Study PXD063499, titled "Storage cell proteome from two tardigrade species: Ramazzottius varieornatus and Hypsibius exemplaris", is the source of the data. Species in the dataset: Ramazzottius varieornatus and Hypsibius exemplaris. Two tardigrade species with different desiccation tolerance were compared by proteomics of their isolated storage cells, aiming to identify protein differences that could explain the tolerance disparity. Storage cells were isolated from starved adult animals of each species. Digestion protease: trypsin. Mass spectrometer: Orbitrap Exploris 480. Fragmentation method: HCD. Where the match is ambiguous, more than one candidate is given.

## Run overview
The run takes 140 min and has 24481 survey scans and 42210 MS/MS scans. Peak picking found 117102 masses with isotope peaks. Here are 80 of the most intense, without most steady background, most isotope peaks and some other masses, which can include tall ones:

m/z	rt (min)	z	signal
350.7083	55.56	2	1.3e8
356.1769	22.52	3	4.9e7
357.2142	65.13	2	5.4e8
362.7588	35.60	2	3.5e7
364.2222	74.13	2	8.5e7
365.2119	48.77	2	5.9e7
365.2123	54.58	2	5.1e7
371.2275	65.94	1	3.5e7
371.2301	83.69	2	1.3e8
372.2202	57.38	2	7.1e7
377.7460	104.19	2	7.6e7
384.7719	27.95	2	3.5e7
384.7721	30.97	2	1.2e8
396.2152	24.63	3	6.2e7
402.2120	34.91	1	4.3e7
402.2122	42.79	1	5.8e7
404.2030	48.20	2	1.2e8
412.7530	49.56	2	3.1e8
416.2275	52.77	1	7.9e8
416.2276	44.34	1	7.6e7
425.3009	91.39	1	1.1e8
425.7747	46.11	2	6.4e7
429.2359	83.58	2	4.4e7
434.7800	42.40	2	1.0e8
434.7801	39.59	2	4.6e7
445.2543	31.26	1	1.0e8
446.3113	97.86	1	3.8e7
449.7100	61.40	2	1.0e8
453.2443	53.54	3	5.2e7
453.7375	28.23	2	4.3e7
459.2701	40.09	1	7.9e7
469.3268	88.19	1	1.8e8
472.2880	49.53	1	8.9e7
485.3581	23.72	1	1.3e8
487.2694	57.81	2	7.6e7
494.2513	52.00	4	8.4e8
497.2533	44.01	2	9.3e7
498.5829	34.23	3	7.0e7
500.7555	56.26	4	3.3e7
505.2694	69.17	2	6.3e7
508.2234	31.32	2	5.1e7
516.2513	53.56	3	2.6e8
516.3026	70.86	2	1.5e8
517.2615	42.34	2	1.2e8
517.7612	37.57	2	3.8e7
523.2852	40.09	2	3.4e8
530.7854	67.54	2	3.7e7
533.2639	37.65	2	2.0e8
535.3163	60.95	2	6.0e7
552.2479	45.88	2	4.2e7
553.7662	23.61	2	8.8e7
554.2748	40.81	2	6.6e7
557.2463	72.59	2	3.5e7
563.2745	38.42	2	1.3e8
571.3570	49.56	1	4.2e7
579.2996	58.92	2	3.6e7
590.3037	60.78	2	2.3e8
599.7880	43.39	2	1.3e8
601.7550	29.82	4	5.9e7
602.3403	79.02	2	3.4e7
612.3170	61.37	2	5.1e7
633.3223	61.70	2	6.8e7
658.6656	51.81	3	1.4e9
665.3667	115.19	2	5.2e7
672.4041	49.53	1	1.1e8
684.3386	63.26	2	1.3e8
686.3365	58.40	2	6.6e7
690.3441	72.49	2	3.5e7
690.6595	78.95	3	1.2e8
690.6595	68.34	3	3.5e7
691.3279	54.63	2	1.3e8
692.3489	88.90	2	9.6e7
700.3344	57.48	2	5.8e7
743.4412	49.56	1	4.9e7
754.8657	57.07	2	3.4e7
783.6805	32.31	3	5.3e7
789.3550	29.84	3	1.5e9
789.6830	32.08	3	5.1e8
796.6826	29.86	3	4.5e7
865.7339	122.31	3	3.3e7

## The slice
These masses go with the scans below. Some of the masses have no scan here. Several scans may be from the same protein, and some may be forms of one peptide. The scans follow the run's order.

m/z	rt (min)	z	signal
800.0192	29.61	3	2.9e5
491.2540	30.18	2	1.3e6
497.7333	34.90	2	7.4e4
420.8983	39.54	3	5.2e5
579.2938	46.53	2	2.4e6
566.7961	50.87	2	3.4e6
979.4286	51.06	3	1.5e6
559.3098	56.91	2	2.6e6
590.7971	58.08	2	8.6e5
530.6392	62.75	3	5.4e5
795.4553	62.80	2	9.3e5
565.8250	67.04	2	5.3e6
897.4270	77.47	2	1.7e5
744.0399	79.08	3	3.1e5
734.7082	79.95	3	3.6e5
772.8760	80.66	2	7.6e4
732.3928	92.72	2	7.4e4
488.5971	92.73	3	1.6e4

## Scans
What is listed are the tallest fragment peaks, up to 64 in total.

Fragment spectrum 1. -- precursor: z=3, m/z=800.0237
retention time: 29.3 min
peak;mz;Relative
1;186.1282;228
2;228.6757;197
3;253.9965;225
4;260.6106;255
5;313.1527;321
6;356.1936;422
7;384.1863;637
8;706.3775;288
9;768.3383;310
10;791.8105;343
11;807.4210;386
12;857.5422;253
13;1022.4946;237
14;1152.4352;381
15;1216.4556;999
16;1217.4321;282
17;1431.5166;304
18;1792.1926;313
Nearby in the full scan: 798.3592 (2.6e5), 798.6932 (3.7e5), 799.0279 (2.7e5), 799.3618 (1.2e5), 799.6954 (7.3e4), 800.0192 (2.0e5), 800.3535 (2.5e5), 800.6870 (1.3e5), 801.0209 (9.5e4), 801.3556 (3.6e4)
Assigned peaks: no ion series assigned
Ranking: unidentified

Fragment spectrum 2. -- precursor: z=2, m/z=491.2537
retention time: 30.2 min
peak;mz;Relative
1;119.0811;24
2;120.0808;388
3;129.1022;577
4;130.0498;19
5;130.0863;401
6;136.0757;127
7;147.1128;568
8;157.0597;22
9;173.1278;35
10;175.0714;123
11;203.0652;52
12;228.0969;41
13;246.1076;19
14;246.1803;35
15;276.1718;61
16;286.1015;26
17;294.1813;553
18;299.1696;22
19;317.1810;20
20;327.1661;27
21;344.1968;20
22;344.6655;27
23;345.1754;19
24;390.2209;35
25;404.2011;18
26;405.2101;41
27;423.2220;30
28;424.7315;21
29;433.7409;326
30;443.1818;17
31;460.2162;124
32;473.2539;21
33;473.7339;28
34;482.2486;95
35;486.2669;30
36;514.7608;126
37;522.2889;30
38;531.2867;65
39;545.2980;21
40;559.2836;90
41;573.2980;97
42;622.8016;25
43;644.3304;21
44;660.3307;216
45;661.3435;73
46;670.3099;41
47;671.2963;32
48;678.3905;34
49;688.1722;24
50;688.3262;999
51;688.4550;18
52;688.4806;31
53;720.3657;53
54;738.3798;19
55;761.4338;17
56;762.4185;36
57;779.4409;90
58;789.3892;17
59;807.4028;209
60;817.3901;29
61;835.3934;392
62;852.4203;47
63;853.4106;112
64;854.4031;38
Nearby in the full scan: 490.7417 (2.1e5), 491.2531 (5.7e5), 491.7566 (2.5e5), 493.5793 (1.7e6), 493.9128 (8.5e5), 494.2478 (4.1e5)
Assigned peaks:
- 688.33: b6+
- 129.10: y1-H2O+
- 147.11: y1+
- 294.18: y2+
- 130.09: y1-NH3+
- 835.39: b7+
- 120.08: imm(F)
- 433.74: y7++
- 660.33: a6+
- 807.40: a7+
- 460.22: b4+
- 175.07: a2+
- 482.25: parent-H2O++
- 779.44: y6+
- 559.28: b5+
- 531.29: a5+
- 276.17: y2-H2O+
- 203.07: b2+
- 405.21: y3-H2O+
- 670.31: b6-H2O+
- 762.42: y6-NH3+
- 390.22: y6++
- 678.39: y5+
- 671.30: b6-NH3+
- 423.22: y3+
- 486.27: TRVE internal
- 522.29: y4+
- 817.39: b7-H2O+
- 344.67: b6++
- 286.10: b3-H2O+
- 424.73: y7-H2O++
- 761.43: y6-H2O+
- 443.18: b4-NH3+
Ranking:
1) DSTRVEFK, probability 0.99
Protein: Secreted protein (BV898_09026, A0A1W0WNR3)

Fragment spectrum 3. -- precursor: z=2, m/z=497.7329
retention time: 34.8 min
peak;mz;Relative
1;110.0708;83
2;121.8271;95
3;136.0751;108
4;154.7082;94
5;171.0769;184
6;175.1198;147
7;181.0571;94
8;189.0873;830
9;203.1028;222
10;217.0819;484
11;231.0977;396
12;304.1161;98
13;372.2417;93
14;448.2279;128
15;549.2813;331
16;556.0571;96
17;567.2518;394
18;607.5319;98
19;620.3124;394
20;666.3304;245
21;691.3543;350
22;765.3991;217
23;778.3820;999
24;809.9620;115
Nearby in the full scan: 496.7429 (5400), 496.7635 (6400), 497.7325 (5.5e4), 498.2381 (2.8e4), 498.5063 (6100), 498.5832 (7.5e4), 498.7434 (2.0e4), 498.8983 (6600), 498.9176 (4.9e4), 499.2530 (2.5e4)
Assigned peaks:
- 778.38: y7+
- 189.09: a2+
- 217.08: b2+
- 620.31: y5+
- 691.35: y6+
- 549.28: y4+
- 175.12: y1+
- 448.23: y3+
- 304.12: b3+
Ranking:
1) SESAATWSR, probability 0.99
Protein: Secreted protein (BV898_09026, A0A1W0WNR3)

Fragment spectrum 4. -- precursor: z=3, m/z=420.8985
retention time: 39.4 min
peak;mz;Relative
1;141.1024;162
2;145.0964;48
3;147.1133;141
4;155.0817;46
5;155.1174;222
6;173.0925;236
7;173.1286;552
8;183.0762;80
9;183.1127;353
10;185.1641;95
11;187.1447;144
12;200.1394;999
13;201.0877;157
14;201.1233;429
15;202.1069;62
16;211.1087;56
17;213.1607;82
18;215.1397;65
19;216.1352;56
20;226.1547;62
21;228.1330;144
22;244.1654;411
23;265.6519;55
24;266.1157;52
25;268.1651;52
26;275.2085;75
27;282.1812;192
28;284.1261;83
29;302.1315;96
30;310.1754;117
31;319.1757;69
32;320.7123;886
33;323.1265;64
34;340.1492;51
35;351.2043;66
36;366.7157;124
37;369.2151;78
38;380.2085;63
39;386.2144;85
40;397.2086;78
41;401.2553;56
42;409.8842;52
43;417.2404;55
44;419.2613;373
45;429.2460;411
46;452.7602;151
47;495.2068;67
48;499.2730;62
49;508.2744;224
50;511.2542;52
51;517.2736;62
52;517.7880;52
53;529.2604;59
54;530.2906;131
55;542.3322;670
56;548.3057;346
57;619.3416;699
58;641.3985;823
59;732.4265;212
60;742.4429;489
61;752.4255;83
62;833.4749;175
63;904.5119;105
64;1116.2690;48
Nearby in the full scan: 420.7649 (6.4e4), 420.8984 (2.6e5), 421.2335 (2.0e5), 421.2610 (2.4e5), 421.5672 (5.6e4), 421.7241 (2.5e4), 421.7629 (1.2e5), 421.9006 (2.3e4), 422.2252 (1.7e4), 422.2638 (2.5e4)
Assigned peaks:
- 200.14: a2+
- 619.34: y6+
- 419.26: y4+
- 548.31: y5+
- 508.27: y10-H2O++
- 732.43: y7+
- 833.47: y8+
- 452.76: y9++
- 228.13: b2+
- 147.11: y1+
- 530.29: y5-H2O+
- 366.72: y7++
- 310.18: y6++
- 904.51: y9+
- 275.21: y2+
- 529.26: b5+
- 401.26: y4-H2O+
- 211.11: b2-NH3+
- 265.65: y5-H2O++
- 417.24: y8++
- 511.25: b5-H2O+
- 340.15: b3-NH3+
Ranking:
1) NIEATIAEGSKK, probability 0.99
Protein: Large ribosomal subunit protein P2 (BV898_04008, A0A1W0X4G6)

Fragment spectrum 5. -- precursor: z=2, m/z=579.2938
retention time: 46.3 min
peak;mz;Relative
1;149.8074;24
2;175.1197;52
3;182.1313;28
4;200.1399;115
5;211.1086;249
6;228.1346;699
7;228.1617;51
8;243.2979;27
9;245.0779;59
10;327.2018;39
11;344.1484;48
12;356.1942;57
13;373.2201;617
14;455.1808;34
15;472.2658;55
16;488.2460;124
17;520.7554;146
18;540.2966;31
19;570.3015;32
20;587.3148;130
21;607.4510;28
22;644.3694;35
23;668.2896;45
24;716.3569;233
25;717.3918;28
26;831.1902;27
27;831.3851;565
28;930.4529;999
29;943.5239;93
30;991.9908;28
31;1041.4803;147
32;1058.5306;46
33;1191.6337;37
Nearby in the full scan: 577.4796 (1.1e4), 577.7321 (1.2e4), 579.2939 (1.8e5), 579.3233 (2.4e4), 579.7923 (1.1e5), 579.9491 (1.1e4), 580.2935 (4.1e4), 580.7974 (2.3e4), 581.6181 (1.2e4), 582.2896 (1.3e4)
Assigned peaks:
- 930.45: y8+
- 228.13: b2+
- 373.22: y3+
- 831.39: y7+
- 211.11: b2-NH3+
- 716.36: y6+
- 1041.48: y9-NH3+
- 520.76: y9-H2O++
- 587.31: y5+
- 488.25: y4+
- 200.14: a2+
- 245.08: DE internal
- 356.19: y3-NH3+
- 175.12: y1+
- 344.15: VDE internal
- 327.20: b3+
Ranking:
1) VQVDEVDPTR, probability 0.99
Protein: Secreted protein (BV898_09026, A0A1W0WNR3)

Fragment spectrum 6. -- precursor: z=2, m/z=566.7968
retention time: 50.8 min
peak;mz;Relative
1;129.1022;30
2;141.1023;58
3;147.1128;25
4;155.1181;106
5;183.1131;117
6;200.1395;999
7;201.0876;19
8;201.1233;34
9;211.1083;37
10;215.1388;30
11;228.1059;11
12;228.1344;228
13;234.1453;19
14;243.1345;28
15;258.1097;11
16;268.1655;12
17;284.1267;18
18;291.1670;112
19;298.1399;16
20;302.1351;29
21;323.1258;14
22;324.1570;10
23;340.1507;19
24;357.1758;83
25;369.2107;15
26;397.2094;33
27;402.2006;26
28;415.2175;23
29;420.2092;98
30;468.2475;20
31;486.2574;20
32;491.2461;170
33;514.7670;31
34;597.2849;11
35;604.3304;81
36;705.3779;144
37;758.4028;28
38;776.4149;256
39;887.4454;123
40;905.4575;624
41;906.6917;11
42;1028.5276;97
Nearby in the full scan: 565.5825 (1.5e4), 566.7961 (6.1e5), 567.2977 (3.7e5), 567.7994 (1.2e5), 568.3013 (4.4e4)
Compared with scan 4, this peptide measures about 128.09 Da lighter. Recurring here: scan 4's b2+ and y1+. Moved by the same mass: scan 4's y4+ to 291.17 (y3+ here), y5+ to 420.21 (y4+ here), y6+ to 491.25 (y5+ here), y7+ to 604.33 (y6+ here), y8+ to 705.38 (y7+ here).
Assigned peaks:
- 200.14: a2+
- 905.46: y9+
- 776.41: y8+
- 228.13: b2+
- 491.25: y5+
- 705.38: y7+
- 887.45: y9-H2O+
- 291.17: y3+
- 420.21: y4+
- 357.18: b3+
- 604.33: y6+
- 211.11: b2-NH3+
- 215.14: TI internal
- 129.10: y1-H2O+
- 302.14: EAT internal
- 243.13: IE internal
- 758.40: y8-H2O+
- 402.20: y4-H2O+
- 147.11: y1+
- 415.22: IEAT internal
- 340.15: b3-NH3+
- 234.15: y2+
- 201.09: EA internal
- 284.13: EAT-H2O internal
- 258.11: AEG internal
Ranking:
1) NIEATIAEGSK, probability 0.99
Protein: Large ribosomal subunit protein P2 (BV898_04008, A0A1W0X4G6)

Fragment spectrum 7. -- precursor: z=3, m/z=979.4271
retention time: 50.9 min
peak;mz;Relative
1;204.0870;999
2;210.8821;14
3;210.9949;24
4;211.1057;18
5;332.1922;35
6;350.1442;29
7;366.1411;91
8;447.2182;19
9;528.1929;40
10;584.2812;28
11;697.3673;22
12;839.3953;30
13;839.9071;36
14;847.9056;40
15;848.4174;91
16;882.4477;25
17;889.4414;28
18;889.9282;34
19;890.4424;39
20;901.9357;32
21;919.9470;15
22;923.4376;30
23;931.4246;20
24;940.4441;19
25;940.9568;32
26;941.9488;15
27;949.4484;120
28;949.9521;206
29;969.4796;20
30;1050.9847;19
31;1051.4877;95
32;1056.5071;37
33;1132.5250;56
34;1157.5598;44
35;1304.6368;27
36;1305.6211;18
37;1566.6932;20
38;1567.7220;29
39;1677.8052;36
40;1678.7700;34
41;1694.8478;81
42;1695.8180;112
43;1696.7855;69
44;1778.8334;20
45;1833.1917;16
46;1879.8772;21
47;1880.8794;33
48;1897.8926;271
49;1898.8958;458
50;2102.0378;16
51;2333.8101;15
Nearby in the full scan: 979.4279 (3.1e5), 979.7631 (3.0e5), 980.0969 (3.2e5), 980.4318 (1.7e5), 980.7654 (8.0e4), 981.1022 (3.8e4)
Assigned peaks:
- 204.09: HexNAc oxonium
- 1898.90: Y1+ isotope
- 1897.89: Y1+
- 949.95: Y1++ isotope
- 949.45: Y1++
- 366.14: HexHexNAc oxonium
- 1157.56: y11+
- 528.19: Hex2HexNAc oxonium
- 847.91: Y0++
- 1056.51: y10+
- 332.19: y3+
- 584.28: y5+
- 1304.64: y12+
- 882.45: y8+
- 697.37: y6+
- 969.48: y9+
- 447.22: y4+
- 1050.98: Y2++
Ranking:
1) LYNFTSSGQLHDGQK, glycosylated (about 1241 Da of glycan, composition uncertain), probability 0.90
Protein: Secreted protein (BV898_09026, A0A1W0WNR3)

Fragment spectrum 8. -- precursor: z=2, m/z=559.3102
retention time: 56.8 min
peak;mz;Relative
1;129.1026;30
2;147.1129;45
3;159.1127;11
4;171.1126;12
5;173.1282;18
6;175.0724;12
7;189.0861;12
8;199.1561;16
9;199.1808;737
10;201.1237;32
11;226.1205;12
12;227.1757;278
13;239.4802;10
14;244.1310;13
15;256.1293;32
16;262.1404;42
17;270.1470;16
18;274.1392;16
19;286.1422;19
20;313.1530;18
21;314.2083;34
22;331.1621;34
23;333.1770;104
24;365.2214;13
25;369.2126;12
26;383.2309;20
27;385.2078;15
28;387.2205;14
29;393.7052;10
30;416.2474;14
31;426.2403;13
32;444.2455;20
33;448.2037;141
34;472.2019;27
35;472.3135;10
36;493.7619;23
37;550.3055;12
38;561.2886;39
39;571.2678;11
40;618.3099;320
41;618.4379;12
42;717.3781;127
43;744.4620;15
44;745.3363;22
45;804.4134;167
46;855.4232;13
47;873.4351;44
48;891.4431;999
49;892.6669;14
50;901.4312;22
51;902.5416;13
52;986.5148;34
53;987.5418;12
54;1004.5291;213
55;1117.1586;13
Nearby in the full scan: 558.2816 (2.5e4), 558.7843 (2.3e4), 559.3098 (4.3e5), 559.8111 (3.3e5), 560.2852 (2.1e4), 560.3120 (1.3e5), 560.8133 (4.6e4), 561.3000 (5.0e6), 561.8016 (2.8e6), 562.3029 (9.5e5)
Assigned peaks:
- 891.44: y9+
- 199.18: a2+
- 618.31: y6+
- 227.18: b2+
- 1004.53: y10+
- 804.41: y8+
- 448.20: y4+
- 717.38: y7+
- 333.18: y3+
- 147.11: y1+
- 873.44: y9-H2O+
- 262.14: y2+
- 561.29: y5+
- 314.21: b3+
- 986.51: y10-H2O+
- 331.16: SSVG internal
- 201.12: LS internal
- 256.13: SSV-H2O internal
- 129.10: y1-H2O+
- 493.76: y10-H2O++
- 383.23: b4-H2O+
- 286.14: GID internal
- 173.13: LS-CO internal
- 274.14: SSV internal
- 385.21: VGID internal
- 244.13: y2-H2O+
- 171.11: GI internal
- 550.31: parent-H2O++
- 175.07: SS internal
- 393.71: y8-H2O++
Ranking:
1) ILSSVGIDADK, probability 0.99
Protein: Large ribosomal subunit protein P2 (BV898_04008, A0A1W0X4G6)

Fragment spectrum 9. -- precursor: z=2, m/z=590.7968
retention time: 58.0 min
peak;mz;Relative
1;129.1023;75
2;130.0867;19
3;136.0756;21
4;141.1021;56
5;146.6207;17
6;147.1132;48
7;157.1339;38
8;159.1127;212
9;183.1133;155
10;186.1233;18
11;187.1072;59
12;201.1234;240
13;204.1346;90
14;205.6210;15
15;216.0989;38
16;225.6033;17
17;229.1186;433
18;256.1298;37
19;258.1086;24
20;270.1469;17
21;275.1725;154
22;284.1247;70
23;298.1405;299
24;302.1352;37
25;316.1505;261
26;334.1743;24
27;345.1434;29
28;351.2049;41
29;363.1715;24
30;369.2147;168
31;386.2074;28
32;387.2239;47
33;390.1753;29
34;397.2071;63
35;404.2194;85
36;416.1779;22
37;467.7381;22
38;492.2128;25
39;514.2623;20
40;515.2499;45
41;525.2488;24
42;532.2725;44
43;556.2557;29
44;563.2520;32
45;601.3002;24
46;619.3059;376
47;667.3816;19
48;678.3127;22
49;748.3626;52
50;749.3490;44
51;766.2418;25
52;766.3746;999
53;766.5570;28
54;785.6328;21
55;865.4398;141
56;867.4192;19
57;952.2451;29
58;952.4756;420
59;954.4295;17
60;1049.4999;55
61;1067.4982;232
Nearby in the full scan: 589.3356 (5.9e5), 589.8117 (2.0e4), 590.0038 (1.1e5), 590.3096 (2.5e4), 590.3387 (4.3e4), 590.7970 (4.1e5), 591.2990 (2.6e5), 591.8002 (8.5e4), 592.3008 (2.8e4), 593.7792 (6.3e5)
Assigned peaks:
- 766.37: y7+
- 229.12: b2+
- 952.48: y9+
- 619.31: y6+
- 298.14: b3-H2O+
- 316.15: b3+
- 201.12: a2+
- 1067.50: y10+
- 275.17: y3+
- 865.44: y8+
- 204.13: y2+
- 404.22: y4+
- 129.10: y1-H2O+
- 284.12: DSV-H2O internal
- 397.21: b4-H2O+
- 187.11: y2-NH3+
- 1049.50: y10-H2O+
- 748.36: y7-H2O+
- 147.11: y1+
- 515.25: y5-NH3+
- 532.27: y5+
- 749.35: y7-NH3+
- 216.10: SQ internal
- 302.14: DSV internal
- 345.14: SQE internal
- 386.21: y4-H2O+
- 492.21: FSQE internal
- 601.30: y6-H2O+
- 258.11: QE internal
- 334.17: SVF internal
- 525.25: y10-H2O++
- 416.18: SQEA internal
- 467.74: y9-H2O++
- 514.26: y5-H2O+
- 130.09: y1-NH3+
- 186.12: y2-H2O+
Ranking:
1) LDSVFSQEAGK, probability 0.99
Protein: Apolipoprotein B-100 (BV898_00099, A0A1W0XEP6)

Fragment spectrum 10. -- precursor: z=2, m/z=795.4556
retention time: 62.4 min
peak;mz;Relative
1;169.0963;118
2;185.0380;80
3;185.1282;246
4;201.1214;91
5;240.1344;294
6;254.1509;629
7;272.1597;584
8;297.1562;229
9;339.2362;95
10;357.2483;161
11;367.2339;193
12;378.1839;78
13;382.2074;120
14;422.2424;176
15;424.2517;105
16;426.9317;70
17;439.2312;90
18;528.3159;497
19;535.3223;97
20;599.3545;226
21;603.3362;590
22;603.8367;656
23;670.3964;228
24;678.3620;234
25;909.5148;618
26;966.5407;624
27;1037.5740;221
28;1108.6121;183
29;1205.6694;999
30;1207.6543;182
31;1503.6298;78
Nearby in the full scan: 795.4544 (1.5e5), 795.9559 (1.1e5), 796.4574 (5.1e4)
Assigned peaks:
- 1205.67: y15+
- 603.84: y15++ isotope
- 254.15: b3-H2O+
- 966.54: y12+
- 909.51: y11+
- 603.34: y15++
- 272.16: b3+
- 528.32: y6+
- 240.13: PAA internal
- 185.13: b2+
- 297.16: PAAG internal
- 670.40: y8+
- 599.35: y7+
- 1037.57: y13+
- 367.23: b4-H2O+
- 1108.61: y14+
- 382.21: PAAAA internal
- 169.10: PA internal
- 535.32: b6-H2O+
- 201.12: y2-NH3+
Ranking:
1) LASLPAAGPAAAAPAAAAK, probability 0.99
Protein: Large ribosomal subunit protein P2 (BV898_04008, A0A1W0X4G6)

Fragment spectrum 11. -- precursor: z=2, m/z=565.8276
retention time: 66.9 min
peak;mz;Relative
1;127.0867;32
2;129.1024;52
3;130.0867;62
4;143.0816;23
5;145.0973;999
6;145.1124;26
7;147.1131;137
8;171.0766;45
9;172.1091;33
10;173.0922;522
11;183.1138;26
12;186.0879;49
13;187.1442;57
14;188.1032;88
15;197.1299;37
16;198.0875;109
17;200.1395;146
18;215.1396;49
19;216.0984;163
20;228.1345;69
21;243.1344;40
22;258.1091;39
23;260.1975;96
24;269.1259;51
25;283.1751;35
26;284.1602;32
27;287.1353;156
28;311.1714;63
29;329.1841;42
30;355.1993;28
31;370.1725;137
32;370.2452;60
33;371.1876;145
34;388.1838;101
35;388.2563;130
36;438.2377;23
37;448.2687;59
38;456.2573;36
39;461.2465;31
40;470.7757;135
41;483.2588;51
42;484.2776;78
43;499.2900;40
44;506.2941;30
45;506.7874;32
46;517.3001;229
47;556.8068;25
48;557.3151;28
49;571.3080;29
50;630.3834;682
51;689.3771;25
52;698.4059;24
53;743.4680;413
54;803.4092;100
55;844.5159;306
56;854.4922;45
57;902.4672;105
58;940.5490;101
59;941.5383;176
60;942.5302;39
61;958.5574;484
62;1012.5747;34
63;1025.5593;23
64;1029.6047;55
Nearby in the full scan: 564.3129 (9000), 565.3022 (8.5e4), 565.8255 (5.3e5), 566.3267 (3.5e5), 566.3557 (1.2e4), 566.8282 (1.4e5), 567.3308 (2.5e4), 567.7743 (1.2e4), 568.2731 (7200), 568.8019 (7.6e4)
Assigned peaks:
- 145.10: a2+
- 630.38: y5+
- 173.09: b2+
- 958.56: y8+
- 743.47: y6+
- 844.52: y7+
- 517.30: y4+
- 941.54: y8-NH3+
- 216.10: NT internal
- 287.14: b3+
- 147.11: y1+
- 370.17: b4-H2O+
- 470.78: y8-H2O++
- 388.26: y3+
- 198.09: NT-H2O internal
- 388.18: b4+
- 940.55: y8-H2O+
- 260.20: y2+
- 188.10: NT-CO internal
- 484.28: ILEQ internal
- 311.17: NTI-H2O internal
- 130.09: y1-NH3+
- 370.25: y3-H2O+
- 187.14: TI-CO internal
- 1029.60: y9+
- 129.10: y1-H2O+
- 483.26: b5-H2O+
- 269.13: b3-H2O+
- 186.09: AN internal
- 215.14: TI internal
- 329.18: NTI internal
- 499.29: y4-H2O+
- 243.13: LE internal
- 258.11: EQ internal
- 197.13: TI-H2O internal
- 1012.57: y9-NH3+
- 506.79: y9-NH3++
- 506.29: y9-H2O++
- 557.32: parent-NH3++
Ranking:
1) TANTILEQIK, probability 0.99
Protein: Apolipoprotein B-100 (BV898_00099, A0A1W0XEP6)

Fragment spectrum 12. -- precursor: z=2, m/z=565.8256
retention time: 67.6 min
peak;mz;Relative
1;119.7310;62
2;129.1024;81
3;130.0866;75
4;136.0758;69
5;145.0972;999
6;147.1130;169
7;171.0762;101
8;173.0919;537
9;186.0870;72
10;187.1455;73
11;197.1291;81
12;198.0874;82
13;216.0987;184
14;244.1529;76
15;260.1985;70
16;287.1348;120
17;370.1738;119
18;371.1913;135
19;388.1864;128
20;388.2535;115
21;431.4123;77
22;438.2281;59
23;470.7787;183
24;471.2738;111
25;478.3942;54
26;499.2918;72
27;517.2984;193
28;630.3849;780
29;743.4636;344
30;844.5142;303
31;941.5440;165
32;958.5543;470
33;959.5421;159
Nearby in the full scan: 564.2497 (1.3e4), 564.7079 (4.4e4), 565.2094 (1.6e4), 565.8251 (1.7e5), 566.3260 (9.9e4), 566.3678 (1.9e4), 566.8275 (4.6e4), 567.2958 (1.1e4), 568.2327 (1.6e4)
The same precursor as scan 11. The peaks in common include that scan's y1+, y2+, y3+, y4+, y5+, y6+, y7+ and y8+.
Assigned peaks:
- 145.10: a2+
- 630.38: y5+
- 173.09: b2+
- 958.55: y8+
- 743.46: y6+
- 844.51: y7+
- 517.30: y4+
- 216.10: NT internal
- 470.78: y8-H2O++
- 147.11: y1+
- 941.54: y8-NH3+
- 371.19: LEQ internal
- 388.19: b4+
- 287.13: b3+
- 370.17: b4-H2O+
- 388.25: y3+
- 471.27: y8-NH3++
- 198.09: NT-H2O internal
- 129.10: y1-H2O+
- 130.09: y1-NH3+
- 186.09: AN internal
- 499.29: y4-H2O+
- 260.20: y2+
Ranking:
1) TANTILEQIK, probability 0.99
Protein: Apolipoprotein B-100 (BV898_00099, A0A1W0XEP6)

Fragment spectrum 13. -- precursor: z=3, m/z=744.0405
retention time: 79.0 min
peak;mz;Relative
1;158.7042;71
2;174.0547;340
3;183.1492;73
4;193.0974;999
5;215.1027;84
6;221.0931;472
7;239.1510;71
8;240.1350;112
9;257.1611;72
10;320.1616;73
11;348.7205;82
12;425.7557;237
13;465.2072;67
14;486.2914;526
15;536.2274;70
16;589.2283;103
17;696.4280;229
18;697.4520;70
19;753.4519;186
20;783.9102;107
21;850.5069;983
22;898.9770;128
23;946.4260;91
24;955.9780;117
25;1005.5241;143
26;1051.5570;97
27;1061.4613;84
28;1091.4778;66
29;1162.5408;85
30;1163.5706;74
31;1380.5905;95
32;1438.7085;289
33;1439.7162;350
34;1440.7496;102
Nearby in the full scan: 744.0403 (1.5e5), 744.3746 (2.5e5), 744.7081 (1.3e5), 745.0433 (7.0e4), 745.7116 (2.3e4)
Assigned peaks:
- 193.10: a2+
- 850.51: y8+
- 486.29: y4+
- 221.09: b2+
- 1439.72: y13+ isotope
- 1438.71: y13+
- 425.76: y8++
- 696.43: y6+
- 753.45: y7+
- 1005.52: y18++
- 955.98: y17++
- 783.91: y14++
- 589.23: PDSAW[+31.9898] internal
- 1051.56: y9-NH3+
- 1380.59: b12+
- 1162.54: b11+
- 215.10: VD internal
- 348.72: y6++
- 320.16: b3+
- 257.16: QK internal
- 536.23: b5+
Ranking:
1) GYVDTQKPDSAW[+31.9898]PGPLPLEK, probability 0.90
Protein: Secreted protein (BV898_09026, A0A1W0WNR3)

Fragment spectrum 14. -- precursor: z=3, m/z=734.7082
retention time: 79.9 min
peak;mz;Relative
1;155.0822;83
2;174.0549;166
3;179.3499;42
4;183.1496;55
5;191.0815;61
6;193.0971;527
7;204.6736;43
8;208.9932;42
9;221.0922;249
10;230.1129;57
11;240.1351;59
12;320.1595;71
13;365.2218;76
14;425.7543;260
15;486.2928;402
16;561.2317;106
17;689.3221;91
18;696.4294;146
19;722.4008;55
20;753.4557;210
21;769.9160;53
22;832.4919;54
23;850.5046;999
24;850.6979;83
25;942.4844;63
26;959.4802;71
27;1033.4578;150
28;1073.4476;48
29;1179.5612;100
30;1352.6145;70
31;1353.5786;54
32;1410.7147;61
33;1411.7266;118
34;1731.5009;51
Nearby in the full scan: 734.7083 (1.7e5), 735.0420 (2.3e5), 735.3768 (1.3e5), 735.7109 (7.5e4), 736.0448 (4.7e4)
Assigned peaks:
- 850.50: y8+
- 193.10: a2+
- 486.29: y4+
- 425.75: y8++
- 221.09: b2+
- 753.46: y7+
- 696.43: y6+
- 561.23: PDSAW[+3.9949] internal
- 155.08: PG internal
- 320.16: b3+
- 1352.61: b12+
- 1410.71: y13+
- 230.11: TQ internal
- 832.49: y8-H2O+
- 769.92: y14++
Ranking:
1) GYVDTQKPDSAW[+3.9949]PGPLPLEK, probability 0.35
Protein: Secreted protein (BV898_09026, A0A1W0WNR3), if the peptide is right

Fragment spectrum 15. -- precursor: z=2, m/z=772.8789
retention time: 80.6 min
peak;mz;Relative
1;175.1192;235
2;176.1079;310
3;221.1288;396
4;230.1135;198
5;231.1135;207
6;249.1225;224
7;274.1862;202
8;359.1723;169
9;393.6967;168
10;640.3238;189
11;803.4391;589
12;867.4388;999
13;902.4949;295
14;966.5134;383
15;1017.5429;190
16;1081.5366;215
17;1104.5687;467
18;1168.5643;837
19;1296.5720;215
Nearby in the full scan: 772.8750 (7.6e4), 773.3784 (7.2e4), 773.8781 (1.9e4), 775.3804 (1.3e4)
Assigned peaks:
- 867.44: y7+
- 1168.56: y10+
- 803.44: y7-CH4SO+
- 1104.57: y10-CH4SO+
- 221.13: a2+
- 966.51: y8+
- 175.12: y1+
- 249.12: b2+
- 1081.54: y9+
- 231.11: b2-H2O+
- 274.19: y2+
- 230.11: TQ internal
- 359.17: b3-H2O+
Ranking:
1) FTQSDVGEM[+15.9949]FIVR, probability 0.98
Protein: Carbonic anhydrase (RvY_08659-1, A0A1D1V8W4, Ramazzottius varieornatus)

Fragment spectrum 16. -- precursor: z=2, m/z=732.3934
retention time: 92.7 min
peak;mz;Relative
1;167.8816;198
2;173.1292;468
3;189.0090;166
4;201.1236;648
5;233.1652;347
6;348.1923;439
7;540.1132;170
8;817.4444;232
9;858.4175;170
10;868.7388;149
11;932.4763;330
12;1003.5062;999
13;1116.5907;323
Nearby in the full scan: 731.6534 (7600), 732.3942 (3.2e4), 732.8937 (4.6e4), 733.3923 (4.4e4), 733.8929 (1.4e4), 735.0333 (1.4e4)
Assigned peaks:
- 1003.51: y9+
- 201.12: b2+
- 173.13: a2+
- 348.19: b3+
- 932.48: y8+
- 1116.59: y10+
- 817.44: y7+
Ranking:
1) SLFLADINNEVTK, probability 0.90
Protein: Palmitoyl-protein thioesterase 1 (BV898_18539, A0A9X6NJW1)

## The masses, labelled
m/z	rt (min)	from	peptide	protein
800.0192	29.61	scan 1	no label	-
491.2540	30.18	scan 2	DSTRVEFK	Secreted protein (A0A1W0WNR3)
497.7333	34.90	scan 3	SESAATWSR	Secreted protein (A0A1W0WNR3)
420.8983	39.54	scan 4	NIEATIAEGSKK	Large ribosomal subunit protein P2 (A0A1W0X4G6)
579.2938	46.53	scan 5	VQVDEVDPTR	Secreted protein (A0A1W0WNR3)
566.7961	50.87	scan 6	NIEATIAEGSK	Large ribosomal subunit protein P2 (A0A1W0X4G6)
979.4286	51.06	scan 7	LYNFTSSGQLHDGQK, glycosylated (about 1241 Da of glycan, composition uncertain)	Secreted protein (A0A1W0WNR3)
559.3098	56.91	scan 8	ILSSVGIDADK	Large ribosomal subunit protein P2 (A0A1W0X4G6)
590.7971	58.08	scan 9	LDSVFSQEAGK	Apolipoprotein B-100 (A0A1W0XEP6)
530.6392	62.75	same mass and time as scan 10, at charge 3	LASLPAAGPAAAAPAAAAK	Large ribosomal subunit protein P2 (A0A1W0X4G6)
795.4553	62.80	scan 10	LASLPAAGPAAAAPAAAAK	Large ribosomal subunit protein P2 (A0A1W0X4G6)
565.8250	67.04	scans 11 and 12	TANTILEQIK	Apolipoprotein B-100 (A0A1W0XEP6)
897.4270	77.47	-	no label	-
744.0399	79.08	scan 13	GYVDTQKPDSAW[+31.9898]PGPLPLEK	Secreted protein (A0A1W0WNR3)
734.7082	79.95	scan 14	GYVDTQKPDSAW[+3.9949]PGPLPLEK (only a guess)	Secreted protein (A0A1W0WNR3), if the peptide is right
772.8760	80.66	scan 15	FTQSDVGEM[+15.9949]FIVR	Carbonic anhydrase (A0A1D1V8W4)
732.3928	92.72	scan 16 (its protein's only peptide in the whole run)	SLFLADINNEVTK	Palmitoyl-protein thioesterase 1 (A0A9X6NJW1) (rests on one peptide)
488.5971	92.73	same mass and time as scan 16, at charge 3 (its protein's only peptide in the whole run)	SLFLADINNEVTK	Palmitoyl-protein thioesterase 1 (A0A9X6NJW1) (rests on one peptide)

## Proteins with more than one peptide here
- Scans 2, 3, 5, 7 and 13: 5 peptides of Secreted protein (BV898_09026, A0A1W0WNR3). These scans cover residues 20-42, 55-74, 110-119 and 137-145 of its 181 residues. Scan 14 may belong here too.
- Scans 4, 6, 8 and 10: 4 peptides of Large ribosomal subunit protein P2 (BV898_04008, A0A1W0X4G6). These scans cover residues 79-89 and 103-133 of its 166 residues.
- Scans 9, 11 and 12: 2 peptides of Apolipoprotein B-100 (BV898_00099, A0A1W0XEP6). These scans cover residues 3023-3033 and 3041-3050 of its 3079 residues.